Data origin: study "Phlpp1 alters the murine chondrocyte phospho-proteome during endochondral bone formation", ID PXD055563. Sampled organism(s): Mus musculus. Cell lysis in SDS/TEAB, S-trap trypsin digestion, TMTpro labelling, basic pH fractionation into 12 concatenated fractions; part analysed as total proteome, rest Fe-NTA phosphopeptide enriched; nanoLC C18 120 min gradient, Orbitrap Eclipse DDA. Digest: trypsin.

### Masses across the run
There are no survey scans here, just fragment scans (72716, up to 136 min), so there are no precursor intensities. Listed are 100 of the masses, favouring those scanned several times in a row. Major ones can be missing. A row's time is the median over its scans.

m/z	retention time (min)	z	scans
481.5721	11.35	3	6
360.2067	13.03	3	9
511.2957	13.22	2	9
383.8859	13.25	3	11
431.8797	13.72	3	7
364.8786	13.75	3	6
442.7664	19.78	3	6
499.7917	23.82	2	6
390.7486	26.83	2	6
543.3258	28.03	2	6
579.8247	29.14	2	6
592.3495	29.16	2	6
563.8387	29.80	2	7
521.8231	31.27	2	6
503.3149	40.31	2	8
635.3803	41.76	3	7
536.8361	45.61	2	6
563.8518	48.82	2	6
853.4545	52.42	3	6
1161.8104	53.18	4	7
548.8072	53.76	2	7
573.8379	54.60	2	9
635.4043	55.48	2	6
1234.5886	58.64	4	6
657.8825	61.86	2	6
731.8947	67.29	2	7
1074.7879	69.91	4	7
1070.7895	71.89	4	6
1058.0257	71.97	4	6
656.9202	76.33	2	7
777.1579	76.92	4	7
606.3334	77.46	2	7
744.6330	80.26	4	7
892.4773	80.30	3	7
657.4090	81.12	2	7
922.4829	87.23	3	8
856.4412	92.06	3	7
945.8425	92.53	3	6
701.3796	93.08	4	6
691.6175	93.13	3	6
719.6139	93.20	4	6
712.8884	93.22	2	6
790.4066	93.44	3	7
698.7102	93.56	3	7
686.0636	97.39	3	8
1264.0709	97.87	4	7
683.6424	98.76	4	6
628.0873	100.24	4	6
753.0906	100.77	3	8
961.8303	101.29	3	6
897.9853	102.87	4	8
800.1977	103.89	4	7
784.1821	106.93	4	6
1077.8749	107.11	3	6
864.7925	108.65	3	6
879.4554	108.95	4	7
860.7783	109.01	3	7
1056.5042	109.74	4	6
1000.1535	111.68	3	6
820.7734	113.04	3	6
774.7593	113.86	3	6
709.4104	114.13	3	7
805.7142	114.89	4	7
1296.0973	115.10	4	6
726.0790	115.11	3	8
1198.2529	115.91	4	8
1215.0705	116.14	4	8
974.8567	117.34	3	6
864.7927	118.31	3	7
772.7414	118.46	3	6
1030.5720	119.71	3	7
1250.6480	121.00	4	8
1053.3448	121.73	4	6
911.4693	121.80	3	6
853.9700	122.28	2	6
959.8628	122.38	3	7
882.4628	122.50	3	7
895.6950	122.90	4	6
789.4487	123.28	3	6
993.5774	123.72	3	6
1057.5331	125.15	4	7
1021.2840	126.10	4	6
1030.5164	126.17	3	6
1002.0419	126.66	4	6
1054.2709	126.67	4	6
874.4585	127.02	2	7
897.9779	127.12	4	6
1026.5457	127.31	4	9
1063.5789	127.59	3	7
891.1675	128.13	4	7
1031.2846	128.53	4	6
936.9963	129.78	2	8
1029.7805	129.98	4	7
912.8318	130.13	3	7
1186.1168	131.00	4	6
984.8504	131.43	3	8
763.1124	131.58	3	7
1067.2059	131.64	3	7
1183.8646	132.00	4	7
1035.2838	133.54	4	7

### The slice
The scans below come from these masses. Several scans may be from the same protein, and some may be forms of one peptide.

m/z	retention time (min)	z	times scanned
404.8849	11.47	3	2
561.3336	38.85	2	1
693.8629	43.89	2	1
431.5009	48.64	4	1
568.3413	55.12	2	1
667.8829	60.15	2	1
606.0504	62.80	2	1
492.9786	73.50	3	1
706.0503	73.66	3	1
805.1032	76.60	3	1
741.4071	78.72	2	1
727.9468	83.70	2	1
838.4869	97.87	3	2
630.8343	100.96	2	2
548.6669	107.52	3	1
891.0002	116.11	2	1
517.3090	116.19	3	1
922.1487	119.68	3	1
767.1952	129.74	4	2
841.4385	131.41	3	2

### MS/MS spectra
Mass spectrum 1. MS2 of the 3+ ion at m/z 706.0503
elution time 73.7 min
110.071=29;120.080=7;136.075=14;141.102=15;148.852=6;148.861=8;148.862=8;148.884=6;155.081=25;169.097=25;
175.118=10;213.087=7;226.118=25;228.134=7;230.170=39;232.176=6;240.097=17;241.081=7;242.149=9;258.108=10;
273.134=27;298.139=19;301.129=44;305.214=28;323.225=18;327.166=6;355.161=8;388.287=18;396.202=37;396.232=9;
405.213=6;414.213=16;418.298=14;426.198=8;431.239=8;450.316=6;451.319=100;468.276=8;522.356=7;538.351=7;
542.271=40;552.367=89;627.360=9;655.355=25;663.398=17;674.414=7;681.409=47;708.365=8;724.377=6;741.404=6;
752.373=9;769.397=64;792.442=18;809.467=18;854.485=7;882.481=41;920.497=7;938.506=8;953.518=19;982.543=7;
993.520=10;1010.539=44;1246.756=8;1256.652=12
Assigned peaks: y1+ 451.32, y2+ 552.37, b6+ 769.40, y3+ 681.41, b9+ 1010.54, b2+ 301.13, b7+ 882.48, b4+ 542.27, b3-H2O+ 396.20, imm(H) 110.07, whole tag 305.21, a2+ 273.13, b5+ 655.36, internal PA 169.10, internal GP 155.08, internal AGP 226.12, internal PAE 298.14, b8+ 953.52, y4-NH3+ 792.44, y4+ 809.47, internal EQ-H2O 240.10, y3-H2O+ 663.40, b3+ 414.21, internal PA-CO 141.10, imm(Y) 136.08, internal EQ 258.11, b9-NH3+ 993.52, internal LQ 242.15, b6-NH3+ 752.37, y4-H2O++ 396.23, a5+ 627.36, y5+ 938.51, internal PAEQ 426.20, internal GPAE 355.16, a7+ 854.49, internal LN 228.13, a9+ 982.54, y5-H2O+ 920.50, a6+ 741.40, internal YLQ 405.21
Top candidate: HYLQLNLAGPAEQETK[+304.2071]
Conf.: confident
From: Equilibrative nucleoside transporter 1 (Slc29a1, Q9JIM1)

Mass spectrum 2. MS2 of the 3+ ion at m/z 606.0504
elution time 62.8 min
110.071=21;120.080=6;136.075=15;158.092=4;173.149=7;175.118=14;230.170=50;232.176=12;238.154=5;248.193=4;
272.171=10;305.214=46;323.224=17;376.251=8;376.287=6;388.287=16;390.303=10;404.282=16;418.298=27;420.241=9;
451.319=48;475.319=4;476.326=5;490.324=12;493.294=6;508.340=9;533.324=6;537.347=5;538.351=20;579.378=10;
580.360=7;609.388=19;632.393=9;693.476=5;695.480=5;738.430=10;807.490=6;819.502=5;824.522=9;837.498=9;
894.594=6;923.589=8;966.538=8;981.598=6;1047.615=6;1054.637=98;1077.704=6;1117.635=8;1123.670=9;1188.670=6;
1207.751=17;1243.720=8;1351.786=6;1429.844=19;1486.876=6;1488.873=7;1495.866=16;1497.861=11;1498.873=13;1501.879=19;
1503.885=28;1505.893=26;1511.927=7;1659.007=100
Assigned peaks: y1+ 451.32, whole tag 305.21, b1+ 418.30, y2+ 538.35, y3+ 609.39, b5+ 1207.75, b3++ 490.32, y4+ 738.43, a1+ 390.30, y5+ 837.50, y6+ 966.54
Top candidate: [+304.2071]-LK[+304.2071]EVEASK[+304.2071]
Conf.: confident
From: Protein kinase C and casein kinase II substrate protein 3 (Pacsin3, Q99JB8)

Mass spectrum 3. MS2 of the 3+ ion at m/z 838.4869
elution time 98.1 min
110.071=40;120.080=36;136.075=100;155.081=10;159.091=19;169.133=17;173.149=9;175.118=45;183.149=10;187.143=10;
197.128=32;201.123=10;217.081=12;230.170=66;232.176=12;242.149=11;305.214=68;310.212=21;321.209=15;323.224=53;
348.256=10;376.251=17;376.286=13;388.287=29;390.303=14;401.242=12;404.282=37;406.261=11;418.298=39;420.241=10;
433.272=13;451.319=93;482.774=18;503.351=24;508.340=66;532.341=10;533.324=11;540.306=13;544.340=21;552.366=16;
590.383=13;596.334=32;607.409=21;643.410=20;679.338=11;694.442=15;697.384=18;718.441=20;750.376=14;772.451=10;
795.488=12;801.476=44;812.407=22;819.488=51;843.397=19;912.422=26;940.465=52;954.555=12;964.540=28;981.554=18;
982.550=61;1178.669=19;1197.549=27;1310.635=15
Assigned peaks: imm(Y) 136.08, y1+ 451.32, whole tag 305.21, y2+ 508.34, b7+ 982.55, b6+ 819.49, b6-H2O+ 801.48, b1+ 404.28, internal PV 197.13, b7-H2O+ 964.54, b2+ 503.35, internal PVL 310.21, y3+ 607.41, b5+ 718.44, b4-H2O+ 643.41, b9+ 1178.67, y7+ 981.55, internal PV-CO 169.13, y4+ 694.44, b3+ 590.38, a1+ 376.29, a7+ 954.56, y5+ 795.49, internal IQ 242.15
Top candidate: [+304.2071]-VVSAGTYPVLIQGETSVGK[+304.2071]
Conf.: confident
From: Midasin (Mdn1, A2ANY6)

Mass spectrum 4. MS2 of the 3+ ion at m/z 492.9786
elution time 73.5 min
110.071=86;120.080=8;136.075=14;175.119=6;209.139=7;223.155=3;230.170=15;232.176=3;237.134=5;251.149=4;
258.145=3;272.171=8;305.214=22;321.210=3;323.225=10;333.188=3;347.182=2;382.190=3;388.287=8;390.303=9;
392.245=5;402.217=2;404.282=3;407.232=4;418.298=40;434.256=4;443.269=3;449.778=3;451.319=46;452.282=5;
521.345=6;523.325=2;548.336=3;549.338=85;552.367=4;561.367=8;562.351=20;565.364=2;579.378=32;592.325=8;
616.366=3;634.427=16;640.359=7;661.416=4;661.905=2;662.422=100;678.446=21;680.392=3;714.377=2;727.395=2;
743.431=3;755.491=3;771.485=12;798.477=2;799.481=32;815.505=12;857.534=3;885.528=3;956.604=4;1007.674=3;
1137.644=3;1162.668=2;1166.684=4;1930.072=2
Assigned peaks: b3+ 662.42, imm(H) 110.07, b2+ 549.34, y1+ 451.32, b1+ 418.30, y2+ 579.38, b4+ 799.48, whole tag 305.21, y3+ 678.45, y2-NH3+ 562.35, a3+ 634.43, y4+ 815.51, a4+ 771.49, a1+ 390.30, y2-H2O+ 561.37, internal HV-CO 209.14, a2+ 521.35, internal HV 237.13, internal LH 251.15, y3-NH3+ 661.42, internal MLH 382.19, b5++ 449.78, internal LH-CO 223.16, y4-NH3+ 798.48
Top candidate: [+304.2071]-LMLHVQK[+304.2071]
Conf.: confident
From: Midasin (Mdn1, A2ANY6)

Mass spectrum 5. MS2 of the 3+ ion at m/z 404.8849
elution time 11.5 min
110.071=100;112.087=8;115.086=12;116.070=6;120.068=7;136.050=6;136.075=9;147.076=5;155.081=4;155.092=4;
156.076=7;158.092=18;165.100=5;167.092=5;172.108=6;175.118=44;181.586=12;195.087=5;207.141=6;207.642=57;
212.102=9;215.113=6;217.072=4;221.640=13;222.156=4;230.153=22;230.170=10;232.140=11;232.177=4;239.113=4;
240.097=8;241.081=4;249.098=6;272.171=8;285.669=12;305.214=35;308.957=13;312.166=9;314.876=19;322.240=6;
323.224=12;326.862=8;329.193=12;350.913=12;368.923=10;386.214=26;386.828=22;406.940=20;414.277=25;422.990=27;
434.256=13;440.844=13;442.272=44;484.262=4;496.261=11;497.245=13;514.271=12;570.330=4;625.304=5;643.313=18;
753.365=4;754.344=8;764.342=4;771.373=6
Assigned peaks: imm(H) 110.07, b1+ 442.27, y1+ 175.12, whole tag 305.21, y4+ 386.21, a1+ 414.28, y6+ 643.31, y1-NH3+ 158.09, y5-NH3+ 497.25, b1++ 221.64, b2++ 285.67, y3+ 329.19, y5+ 514.27, y2+ 232.14, internal GPG 212.10, y3-NH3+ 312.17, imm(R-NH3) 112.09, y7-NH3+ 754.34, y7+ 771.37, y2-NH3+ 215.11, y3++ 165.10, y6-H2O+ 625.30, internal GP 155.08, y7-H2O+ 753.37, b2+ 570.33
Top candidate: [+304.2071]-HQEQGPGR
Conf.: confident
From: Copper-transporting ATPase 2 (Atp7b, Q64446)

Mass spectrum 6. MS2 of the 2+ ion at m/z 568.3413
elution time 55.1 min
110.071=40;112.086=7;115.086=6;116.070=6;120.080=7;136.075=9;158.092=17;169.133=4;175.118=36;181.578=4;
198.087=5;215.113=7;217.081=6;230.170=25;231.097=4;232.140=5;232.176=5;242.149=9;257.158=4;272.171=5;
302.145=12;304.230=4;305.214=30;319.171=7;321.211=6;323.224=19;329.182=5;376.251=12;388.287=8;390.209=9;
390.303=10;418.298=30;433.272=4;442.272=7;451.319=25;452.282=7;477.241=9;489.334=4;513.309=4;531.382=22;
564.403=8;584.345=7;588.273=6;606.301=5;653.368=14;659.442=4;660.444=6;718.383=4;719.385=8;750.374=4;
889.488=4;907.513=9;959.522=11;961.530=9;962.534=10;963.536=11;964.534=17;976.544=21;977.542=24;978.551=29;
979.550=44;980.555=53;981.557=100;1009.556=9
Assigned peaks: y1+ 175.12, whole tag 305.21, b1+ 418.30, b2+ 531.38, y1-NH3+ 158.09, y3-NH3+ 302.15, a1+ 390.30, y5+ 477.24, y4+ 390.21, y2-NH3+ 215.11, y3+ 319.17, imm(R-NH3) 112.09, y6-NH3+ 588.27, internal LQS 329.18, y2+ 232.14, b3+ 659.44, y7+ 718.38
Top candidate: [+304.2071]-LLQSASGR
Conf.: confident
From: Midasin (Mdn1, A2ANY6)

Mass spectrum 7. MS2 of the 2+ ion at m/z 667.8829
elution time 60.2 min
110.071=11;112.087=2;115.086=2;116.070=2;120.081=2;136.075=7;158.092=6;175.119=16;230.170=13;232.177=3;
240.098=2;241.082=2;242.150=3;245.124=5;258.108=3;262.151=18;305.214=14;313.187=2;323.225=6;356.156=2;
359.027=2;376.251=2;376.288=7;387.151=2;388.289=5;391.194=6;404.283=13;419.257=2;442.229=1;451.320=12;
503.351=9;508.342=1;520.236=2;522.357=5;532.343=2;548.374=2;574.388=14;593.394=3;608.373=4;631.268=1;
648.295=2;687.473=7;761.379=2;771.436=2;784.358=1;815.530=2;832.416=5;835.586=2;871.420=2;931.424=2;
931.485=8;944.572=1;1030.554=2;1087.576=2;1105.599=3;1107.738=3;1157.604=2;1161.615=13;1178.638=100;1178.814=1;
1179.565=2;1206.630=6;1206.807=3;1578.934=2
Assigned peaks: y2+ 262.15, y1+ 175.12, b3+ 574.39, whole tag 305.21, b1+ 404.28, b2+ 503.35, y8+ 931.49, a1+ 376.29, b4+ 687.47, y1-NH3+ 158.09, y3+ 391.19, y7+ 832.42, y2-NH3+ 245.12, y6+ 761.38, y4+ 520.24, y5+ 648.30, b5+ 815.53, internal QEE 387.15, imm(R-NH3) 112.09, internal ALQ 313.19, y5-NH3+ 631.27, b6+ 944.57, internal ALQE 442.23
Top candidate: [+304.2071]-VVALQEESR
Conf.: confident
From: GRIP and coiled-coil domain-containing protein 2 (Gcc2, Q8CHG3)

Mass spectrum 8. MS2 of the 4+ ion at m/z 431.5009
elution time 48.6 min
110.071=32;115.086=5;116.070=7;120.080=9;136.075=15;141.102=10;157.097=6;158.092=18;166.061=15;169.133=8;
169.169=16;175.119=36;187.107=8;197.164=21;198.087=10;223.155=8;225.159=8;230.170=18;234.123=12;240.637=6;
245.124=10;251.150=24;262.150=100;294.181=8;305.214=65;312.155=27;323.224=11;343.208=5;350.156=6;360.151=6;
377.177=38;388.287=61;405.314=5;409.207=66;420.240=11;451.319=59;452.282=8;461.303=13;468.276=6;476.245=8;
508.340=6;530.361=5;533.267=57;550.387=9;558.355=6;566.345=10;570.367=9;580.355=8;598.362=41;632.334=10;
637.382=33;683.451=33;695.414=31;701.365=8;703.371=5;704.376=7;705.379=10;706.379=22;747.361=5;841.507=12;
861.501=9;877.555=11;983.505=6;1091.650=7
Assigned peaks: -
Top candidate: unidentified

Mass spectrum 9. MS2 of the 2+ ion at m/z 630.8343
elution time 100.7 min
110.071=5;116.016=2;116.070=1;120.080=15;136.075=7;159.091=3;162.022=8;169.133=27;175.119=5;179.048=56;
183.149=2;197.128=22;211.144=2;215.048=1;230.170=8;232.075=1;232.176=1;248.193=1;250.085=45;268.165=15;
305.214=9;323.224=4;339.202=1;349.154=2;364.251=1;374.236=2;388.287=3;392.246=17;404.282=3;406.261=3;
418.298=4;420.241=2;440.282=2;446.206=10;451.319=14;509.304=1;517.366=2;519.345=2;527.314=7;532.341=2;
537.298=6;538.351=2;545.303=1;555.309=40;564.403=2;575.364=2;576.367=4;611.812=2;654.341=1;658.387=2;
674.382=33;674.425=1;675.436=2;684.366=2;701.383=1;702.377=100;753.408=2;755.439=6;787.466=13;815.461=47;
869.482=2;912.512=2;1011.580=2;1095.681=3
Assigned peaks: b3+ 702.38, y1+ 179.05, b4+ 815.46, y2+ 250.09, b2+ 555.31, a3+ 674.38, internal PV-CO 169.13, internal PV 197.13, b1+ 392.25, internal PVA 268.17, imm(F) 120.08, a4+ 787.47, y4+ 446.21, whole tag 305.21, a2+ 527.31, imm(Y) 136.08, b2-H2O+ 537.30, b3-H2O+ 684.37, internal IP-CO 183.15, b5+ 912.51, b6+ 1011.58, internal IP 211.14, y3+ 349.15, y2-H2O+ 232.08, a1+ 364.25
Top candidate: [+304.2071]-SYFIPVAC[+57.0215]
Conf.: confident
From: Equilibrative nucleoside transporter 1 (Slc29a1, Q9JIM1)

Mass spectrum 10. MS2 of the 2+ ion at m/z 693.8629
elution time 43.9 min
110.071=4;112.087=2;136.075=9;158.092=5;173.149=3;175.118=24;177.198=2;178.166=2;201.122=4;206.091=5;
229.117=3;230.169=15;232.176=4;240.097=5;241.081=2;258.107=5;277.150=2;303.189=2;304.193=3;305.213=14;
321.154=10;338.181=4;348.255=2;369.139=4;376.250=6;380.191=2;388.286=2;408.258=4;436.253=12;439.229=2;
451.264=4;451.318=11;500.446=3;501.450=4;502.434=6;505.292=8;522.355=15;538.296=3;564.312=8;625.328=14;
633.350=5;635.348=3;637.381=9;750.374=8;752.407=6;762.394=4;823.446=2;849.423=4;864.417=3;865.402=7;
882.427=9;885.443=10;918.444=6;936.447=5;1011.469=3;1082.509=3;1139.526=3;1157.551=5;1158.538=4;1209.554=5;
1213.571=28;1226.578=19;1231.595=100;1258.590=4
Assigned peaks: y1+ 175.12, whole tag 305.21, y5+ 625.33, y2-NH3+ 321.15, y7+ 882.43, imm(Y) 136.08, b2+ 505.29, y7-NH3+ 865.40, b6-H2O+ 918.44, b1+ 376.25, y1-NH3+ 158.09, b3+ 633.35, b6+ 936.45, y2+ 338.18, y3+ 451.26, b4+ 762.39, b5+ 849.42, y8+ 1011.47, y4+ 538.30, y7-H2O+ 864.42, a1+ 348.26, imm(R-NH3) 112.09
Top candidate: [+304.2071]-AEQESSLYR
Conf.: confident
From: Midasin (Mdn1, A2ANY6)

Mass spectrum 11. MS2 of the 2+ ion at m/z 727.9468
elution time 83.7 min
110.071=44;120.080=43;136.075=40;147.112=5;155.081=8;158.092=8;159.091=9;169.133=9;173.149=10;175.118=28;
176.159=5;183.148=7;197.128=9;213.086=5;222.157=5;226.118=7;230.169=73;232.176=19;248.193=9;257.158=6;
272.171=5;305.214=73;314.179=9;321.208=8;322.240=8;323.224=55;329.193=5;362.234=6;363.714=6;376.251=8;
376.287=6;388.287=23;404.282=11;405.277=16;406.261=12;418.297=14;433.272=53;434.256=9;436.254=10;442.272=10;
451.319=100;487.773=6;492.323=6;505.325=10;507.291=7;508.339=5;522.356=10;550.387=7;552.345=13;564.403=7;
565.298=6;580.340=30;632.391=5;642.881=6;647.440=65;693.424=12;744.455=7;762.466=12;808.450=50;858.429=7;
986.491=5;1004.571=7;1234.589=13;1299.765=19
Assigned peaks: y1+ 451.32, whole tag 305.21, y3+ 647.44, b1+ 433.27, b4+ 808.45, imm(F) 120.08, b2+ 580.34, a1+ 405.28, a2+ 552.35, y4+ 762.47, b3+ 693.42, b6+ 1004.57, y4-H2O+ 744.46, y2+ 550.39
Top candidate: [+304.2071]-QFLDPVK[+304.2071]
Conf.: confident
From: Midasin (Mdn1, A2ANY6)

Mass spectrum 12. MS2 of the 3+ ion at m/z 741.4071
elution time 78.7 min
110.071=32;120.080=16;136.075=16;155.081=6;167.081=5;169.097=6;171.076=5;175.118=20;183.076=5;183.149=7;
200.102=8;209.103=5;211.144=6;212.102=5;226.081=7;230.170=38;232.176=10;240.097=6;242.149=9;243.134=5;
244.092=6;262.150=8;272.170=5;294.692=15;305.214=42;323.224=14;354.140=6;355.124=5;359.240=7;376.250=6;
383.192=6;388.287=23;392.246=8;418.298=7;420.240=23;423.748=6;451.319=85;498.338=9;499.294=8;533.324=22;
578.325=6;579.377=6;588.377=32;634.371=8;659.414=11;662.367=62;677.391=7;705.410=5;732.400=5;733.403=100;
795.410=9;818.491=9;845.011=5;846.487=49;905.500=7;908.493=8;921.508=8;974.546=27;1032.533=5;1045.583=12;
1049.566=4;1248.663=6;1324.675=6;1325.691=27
Assigned peaks: b4+ 733.40, y1+ 451.32, b3+ 662.37, b5+ 846.49, whole tag 305.21, imm(H) 110.07, y2+ 588.38, b6+ 974.55, b1+ 420.24, b2+ 533.32, imm(F) 120.08, y2++ 294.69, b7+ 1045.58, y3+ 659.41, a5+ 818.49, internal LQ 242.15, internal QA 200.10, a3+ 634.37, a1+ 392.25, y5+ 921.51, internal QD 244.09, y8+ 1248.66, y6-NH3+ 1032.53, a4+ 705.41, internal LE 243.13, internal AH 209.10, y6+ 1049.57
Top candidate: [+304.2071]-DLEALQAQQDFAHK[+304.2071]
Conf.: confident
From: GRIP and coiled-coil domain-containing protein 2 (Gcc2, Q8CHG3)

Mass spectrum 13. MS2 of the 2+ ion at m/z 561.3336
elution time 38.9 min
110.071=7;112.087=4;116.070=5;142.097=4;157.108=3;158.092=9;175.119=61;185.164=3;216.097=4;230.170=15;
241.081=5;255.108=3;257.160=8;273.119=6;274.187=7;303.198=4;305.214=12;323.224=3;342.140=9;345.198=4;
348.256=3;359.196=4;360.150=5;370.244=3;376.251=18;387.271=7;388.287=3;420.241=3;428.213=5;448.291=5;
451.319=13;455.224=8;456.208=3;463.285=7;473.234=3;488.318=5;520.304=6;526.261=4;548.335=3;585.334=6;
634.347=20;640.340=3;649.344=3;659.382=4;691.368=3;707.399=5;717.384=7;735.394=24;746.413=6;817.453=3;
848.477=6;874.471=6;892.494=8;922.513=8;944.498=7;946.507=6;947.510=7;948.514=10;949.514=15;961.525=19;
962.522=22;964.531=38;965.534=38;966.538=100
Assigned peaks: y1+ 175.12, b5+ 735.39, b4+ 634.35, b1+ 376.25, whole tag 305.21, y1-NH3+ 158.09, y2-NH3+ 257.16, b2+ 463.29, b5-H2O+ 717.38, y3+ 387.27, y2+ 274.19, y7+ 746.41, y5-NH3+ 585.33, b3+ 520.30, internal GNT 273.12, b6+ 848.48, internal SGNT 360.15, a5+ 707.40, y4+ 488.32, y6+ 659.38, imm(R-NH3) 112.09, y3-NH3+ 370.24, internal GNT-H2O 255.11, a1+ 348.26, y1-H2O+ 157.11
Top candidate: [+304.2071]-ASGNTLVR
Conf.: confident
From: Midasin (Mdn1, A2ANY6)

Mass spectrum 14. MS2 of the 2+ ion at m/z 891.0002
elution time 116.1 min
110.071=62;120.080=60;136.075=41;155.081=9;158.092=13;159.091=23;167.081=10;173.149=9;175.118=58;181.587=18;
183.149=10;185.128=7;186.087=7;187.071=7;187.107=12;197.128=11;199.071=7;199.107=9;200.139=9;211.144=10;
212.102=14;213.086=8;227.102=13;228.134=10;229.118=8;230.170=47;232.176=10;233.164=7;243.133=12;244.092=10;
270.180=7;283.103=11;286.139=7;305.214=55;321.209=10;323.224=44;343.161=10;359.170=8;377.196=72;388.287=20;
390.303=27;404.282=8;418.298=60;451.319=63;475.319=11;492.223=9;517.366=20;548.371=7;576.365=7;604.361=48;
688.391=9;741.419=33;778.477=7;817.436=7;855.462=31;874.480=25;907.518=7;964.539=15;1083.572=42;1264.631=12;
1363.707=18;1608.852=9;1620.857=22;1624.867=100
Assigned peaks: y3+ 377.20, imm(F) 120.08, b1+ 418.30, y1+ 175.12, whole tag 305.21, a1+ 390.30, y8+ 874.48, b2+ 517.37, y12+ 1363.71, b6+ 964.54, y1-NH3+ 158.09, y11+ 1264.63, y4+ 492.22, b4+ 778.48, b5+ 907.52, internal GVL 270.18, internal EGV 286.14
Top candidate: [+304.2071]-LVFNEGVLIDAMR
Conf.: confident
From: Midasin (Mdn1, A2ANY6)

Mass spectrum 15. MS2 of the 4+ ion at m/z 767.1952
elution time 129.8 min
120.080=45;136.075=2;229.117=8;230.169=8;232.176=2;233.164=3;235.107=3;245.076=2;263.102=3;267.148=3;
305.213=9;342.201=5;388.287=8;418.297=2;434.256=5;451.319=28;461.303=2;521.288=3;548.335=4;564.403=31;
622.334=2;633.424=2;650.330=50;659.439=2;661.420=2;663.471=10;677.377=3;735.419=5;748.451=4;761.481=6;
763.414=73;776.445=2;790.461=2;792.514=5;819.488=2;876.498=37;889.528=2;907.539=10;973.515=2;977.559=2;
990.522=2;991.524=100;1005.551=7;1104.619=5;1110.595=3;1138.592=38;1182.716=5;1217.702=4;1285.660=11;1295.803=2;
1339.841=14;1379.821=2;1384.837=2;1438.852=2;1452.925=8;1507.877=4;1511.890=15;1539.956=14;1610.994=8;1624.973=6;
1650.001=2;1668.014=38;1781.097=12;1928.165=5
Assigned peaks: b6+ 991.52, b4+ 763.41, b3+ 650.33, imm(F) 120.08, b7+ 1138.59, y10+ 1668.01, b5+ 876.50, y2+ 564.40, y1+ 451.32, y8+ 1539.96, y6+ 1339.84, y11+ 1781.10, b8+ 1285.66, y5+ 907.54, y3+ 663.47, whole tag 305.21, y9+ 1610.99, internal ID 229.12, y7+ 1452.93, y8-H2O++ 761.48, b1+ 434.26, y12+ 1928.17, y4+ 792.51, a4+ 735.42, internal IID 342.20, internal SLK[+304.2071]D 748.45, internal K[+304.2071]D 548.34, internal DF-CO 235.11, internal K[+304.2071]DE 677.38, a7+ 1110.60, internal DF 263.10, b2+ 521.29, y6-H2O++ 661.42, y10-H2O+ 1650.00, a3+ 622.33, internal SLK[+304.2071] 633.42, internal K[+304.2071]DEV 776.45, internal LK[+304.2071]DE 790.46, y5-H2O+ 889.53, b6-H2O+ 973.52, internal DE 245.08
Top candidate: [+304.2071]-ESEIIDFFLGASLK[+304.2071]DEVLK[+304.2071]
Conf.: confident
From: Small ribosomal subunit protein uS5 (Rps2, P25444)

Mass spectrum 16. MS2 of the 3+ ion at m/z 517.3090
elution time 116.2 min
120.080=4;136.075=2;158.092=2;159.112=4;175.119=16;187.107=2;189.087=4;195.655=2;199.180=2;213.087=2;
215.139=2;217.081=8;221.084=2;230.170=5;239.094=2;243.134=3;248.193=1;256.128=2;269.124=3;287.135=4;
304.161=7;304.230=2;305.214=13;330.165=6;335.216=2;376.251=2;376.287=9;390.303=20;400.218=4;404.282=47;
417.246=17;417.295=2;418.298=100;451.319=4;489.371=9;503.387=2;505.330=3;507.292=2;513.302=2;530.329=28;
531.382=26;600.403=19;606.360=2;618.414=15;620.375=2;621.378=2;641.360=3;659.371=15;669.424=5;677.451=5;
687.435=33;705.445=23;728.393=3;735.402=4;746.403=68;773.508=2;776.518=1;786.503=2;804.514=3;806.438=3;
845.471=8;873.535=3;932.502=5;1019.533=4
Assigned peaks: b1+ 418.30, y6+ 746.40, b4-H2O+ 687.44, y4+ 530.33, b2+ 531.38, b4+ 705.45, a1+ 390.30, b3-H2O+ 600.40, y3+ 417.25, y1+ 175.12, b3+ 618.41, y5+ 659.37, whole tag 305.21, y7+ 845.47, internal SE 217.08, y2+ 304.16, internal SEL 330.17, y8+ 932.50, a4+ 677.45, y9+ 1019.53, internal SV-CO 159.11, internal SE-CO 189.09, y3-NH3+ 400.22, y2-NH3+ 287.14, y5-H2O+ 641.36, internal EL 243.13, b6-H2O+ 873.54, y6-H2O+ 728.39, b5+ 804.51, internal EL-CO 215.14, b5-H2O+ 786.50, internal SV 187.11, y1-NH3+ 158.09, y4-NH3+ 513.30, a2+ 503.39, a5+ 776.52
Top candidate: [+304.2071]-IISSVSELLER
Conf.: confident
From: Midasin (Mdn1, A2ANY6)

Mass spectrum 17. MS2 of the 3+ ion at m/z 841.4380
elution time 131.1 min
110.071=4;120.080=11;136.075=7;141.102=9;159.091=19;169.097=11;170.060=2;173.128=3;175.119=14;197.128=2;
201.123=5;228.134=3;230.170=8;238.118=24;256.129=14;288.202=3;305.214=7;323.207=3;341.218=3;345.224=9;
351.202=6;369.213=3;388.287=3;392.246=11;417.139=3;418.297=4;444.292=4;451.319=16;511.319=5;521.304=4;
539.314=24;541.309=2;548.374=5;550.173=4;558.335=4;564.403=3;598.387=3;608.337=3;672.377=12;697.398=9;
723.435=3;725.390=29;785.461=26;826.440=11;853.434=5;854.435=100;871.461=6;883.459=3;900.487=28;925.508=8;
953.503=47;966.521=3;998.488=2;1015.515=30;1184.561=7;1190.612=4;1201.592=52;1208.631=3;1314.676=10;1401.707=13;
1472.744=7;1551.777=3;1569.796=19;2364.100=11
Assigned peaks: b4+ 854.44, y10+ 1201.59, b5+ 953.50, y9+ 1015.52, b3+ 725.39, y8+ 900.49, y7+ 785.46, b2+ 539.31, internal PAS-H2O 238.12, y14+ 1569.80, imm(W) 159.09, y1+ 175.12, internal PAS 256.13, y12+ 1401.71, y6+ 672.38, internal PA 169.10, a4+ 826.44, imm(F) 120.08, b1+ 392.25, y11+ 1314.68, internal PA-CO 141.10, y3+ 345.22, a3+ 697.40, a5+ 925.51, y13+ 1472.74, whole tag 305.21, y10-NH3+ 1184.56, internal SI 201.12, a2+ 511.32, b8-H2O+ 1190.61, b2-H2O+ 521.30, y4+ 444.29, y5+ 558.34, internal WDD 417.14, b8+ 1208.63, y8-NH3+ 883.46, internal SI-CO 173.13, y14-H2O+ 1551.78, internal IN 228.13, internal PASI 369.21, y2+ 288.20, y9-NH3+ 998.49, internal VP 197.13, y5-NH3+ 541.31
Top candidate: [+304.2071]-SFWEVPASIWDDINNVGLR
Conf.: confident
From: Dehydrogenase/reductase SDR family member 1 (Dhrs1, Q99L04)

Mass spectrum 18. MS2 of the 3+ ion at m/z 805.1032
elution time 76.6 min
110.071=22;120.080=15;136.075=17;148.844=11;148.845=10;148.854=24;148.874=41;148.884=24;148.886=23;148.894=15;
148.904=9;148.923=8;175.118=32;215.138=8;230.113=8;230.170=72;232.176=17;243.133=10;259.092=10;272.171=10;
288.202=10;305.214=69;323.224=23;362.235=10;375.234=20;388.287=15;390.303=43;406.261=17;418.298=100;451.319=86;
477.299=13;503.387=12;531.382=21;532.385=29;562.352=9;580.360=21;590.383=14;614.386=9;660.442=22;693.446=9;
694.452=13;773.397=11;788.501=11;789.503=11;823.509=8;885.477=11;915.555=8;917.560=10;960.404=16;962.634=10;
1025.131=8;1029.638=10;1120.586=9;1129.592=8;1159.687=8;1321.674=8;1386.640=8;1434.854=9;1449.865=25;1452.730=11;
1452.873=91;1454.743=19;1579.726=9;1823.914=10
Assigned peaks: y1+ 451.32, whole tag 305.21, b1+ 406.26, b3+ 590.38, b2+ 477.30, y5+ 962.63, y12+ 1823.91
Top candidate: [+304.2071]-TALSEEEEEELELRK[+304.2071]
Conf.: fairly confident
From: Midasin (Mdn1, A2ANY6)

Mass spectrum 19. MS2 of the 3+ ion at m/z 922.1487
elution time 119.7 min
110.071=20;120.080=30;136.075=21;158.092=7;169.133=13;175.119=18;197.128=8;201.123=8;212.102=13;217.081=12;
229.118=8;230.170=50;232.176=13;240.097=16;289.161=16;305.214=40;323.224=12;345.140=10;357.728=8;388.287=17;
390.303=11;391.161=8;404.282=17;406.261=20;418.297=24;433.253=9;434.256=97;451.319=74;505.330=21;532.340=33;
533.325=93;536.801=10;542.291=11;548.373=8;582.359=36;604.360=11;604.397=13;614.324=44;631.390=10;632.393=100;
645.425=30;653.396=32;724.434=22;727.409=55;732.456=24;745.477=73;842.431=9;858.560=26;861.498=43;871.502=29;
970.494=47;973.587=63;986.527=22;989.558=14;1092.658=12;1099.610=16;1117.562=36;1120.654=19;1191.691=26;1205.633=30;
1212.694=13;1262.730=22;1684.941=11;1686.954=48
Assigned peaks: y7+ 727.41, y10+ 970.49, y6+ 614.32, b5+ 861.50, whole tag 305.21, y11+ 1117.56, b2+ 532.34, b3+ 645.43, imm(F) 120.08, b8+ 1205.63, b1+ 418.30, b4+ 732.46, y1+ 175.12, y3+ 289.16, b6+ 989.56, a1+ 390.30, internal SEQ 345.14, y8+ 842.43, internal FGAD 391.16, y1-NH3+ 158.09
Top candidate: [+304.2071]-INLSEQTDITDLFGADLPVEGGR
Conf.: confident
From: Midasin (Mdn1, A2ANY6)

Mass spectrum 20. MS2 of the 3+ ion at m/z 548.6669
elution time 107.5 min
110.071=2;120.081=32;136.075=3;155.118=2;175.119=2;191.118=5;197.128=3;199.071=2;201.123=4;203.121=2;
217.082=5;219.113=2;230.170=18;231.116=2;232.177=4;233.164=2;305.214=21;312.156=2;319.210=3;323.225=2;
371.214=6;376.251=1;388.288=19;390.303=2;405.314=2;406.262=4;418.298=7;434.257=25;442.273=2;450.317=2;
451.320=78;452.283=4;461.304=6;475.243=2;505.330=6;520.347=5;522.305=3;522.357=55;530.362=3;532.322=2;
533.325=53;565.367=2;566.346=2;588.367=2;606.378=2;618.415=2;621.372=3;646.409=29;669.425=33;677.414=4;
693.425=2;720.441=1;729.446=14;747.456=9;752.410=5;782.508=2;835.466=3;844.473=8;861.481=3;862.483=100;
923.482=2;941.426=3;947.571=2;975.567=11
Assigned peaks: b5+ 862.48, y1+ 451.32, y2+ 522.36, b2+ 533.33, y3+ 669.43, imm(F) 120.08, b3+ 646.41, b1+ 434.26, whole tag 305.21, b4-H2O+ 729.45, b6+ 975.57, b4+ 747.46, b5-H2O+ 844.47, a2+ 505.33, internal TD 217.08, internal FA-CO 191.12, a1+ 406.26, internal FA 219.11, a6+ 947.57, internal TD-H2O 199.07, y4+ 782.51, a3+ 618.42
Top candidate: [+304.2071]-EVLTDIFAK[+304.2071]
Conf.: confident
From: Mediator of RNA polymerase II transcription subunit 24 (Med24, Q99K74)

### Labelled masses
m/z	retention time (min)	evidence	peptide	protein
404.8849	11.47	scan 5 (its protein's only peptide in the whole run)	[+304.2071]-HQEQGPGR	Atp7b (rests on one peptide)
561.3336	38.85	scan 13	[+304.2071]-ASGNTLVR	Mdn1
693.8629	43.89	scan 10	[+304.2071]-AEQESSLYR	Mdn1
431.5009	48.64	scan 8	no label	-
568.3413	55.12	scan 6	[+304.2071]-LLQSASGR	Mdn1
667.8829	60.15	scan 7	[+304.2071]-VVALQEESR	Gcc2
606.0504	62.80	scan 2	[+304.2071]-LK[+304.2071]EVEASK[+304.2071]	Pacsin3
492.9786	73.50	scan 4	[+304.2071]-LMLHVQK[+304.2071]	Mdn1
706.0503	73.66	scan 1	HYLQLNLAGPAEQETK[+304.2071]	Slc29a1
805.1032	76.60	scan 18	[+304.2071]-TALSEEEEEELELRK[+304.2071]	Mdn1
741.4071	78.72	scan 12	[+304.2071]-DLEALQAQQDFAHK[+304.2071]	Gcc2
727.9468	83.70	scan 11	[+304.2071]-QFLDPVK[+304.2071]	Mdn1
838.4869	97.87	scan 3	[+304.2071]-VVSAGTYPVLIQGETSVGK[+304.2071]	Mdn1
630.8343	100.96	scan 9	[+304.2071]-SYFIPVAC[+57.0215]	Slc29a1
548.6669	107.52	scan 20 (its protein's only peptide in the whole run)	[+304.2071]-EVLTDIFAK[+304.2071]	Med24 (rests on one peptide)
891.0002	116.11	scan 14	[+304.2071]-LVFNEGVLIDAMR	Mdn1
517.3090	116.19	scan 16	[+304.2071]-IISSVSELLER	Mdn1
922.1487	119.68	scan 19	[+304.2071]-INLSEQTDITDLFGADLPVEGGR	Mdn1
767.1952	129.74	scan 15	[+304.2071]-ESEIIDFFLGASLK[+304.2071]DEVLK[+304.2071]	Rps2
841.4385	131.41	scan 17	[+304.2071]-SFWEVPASIWDDINNVGLR	Dhrs1

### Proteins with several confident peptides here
- Scans 1 and 9: 2 peptides of Equilibrative nucleoside transporter 1 (Slc29a1, Q9JIM1). These scans cover residues 234-249 and 326-333 of its 460 residues.
- Scans 3, 4, 6, 10, 11, 13, 14, 16, 18 and 19: 10 peptides of Midasin (Mdn1, A2ANY6). These scans cover residues 764-770, 1068-1086, 1127-1139, 1764-1794, 2205-2212, 3537-3545, 3553-3567, 3913-3919 and 4570-4580 of its 5589 residues.
- Scans 7 and 12: 2 peptides of GRIP and coiled-coil domain-containing protein 2 (Gcc2, Q8CHG3). These scans cover residues 699-712 and 1291-1299 of its 1680 residues.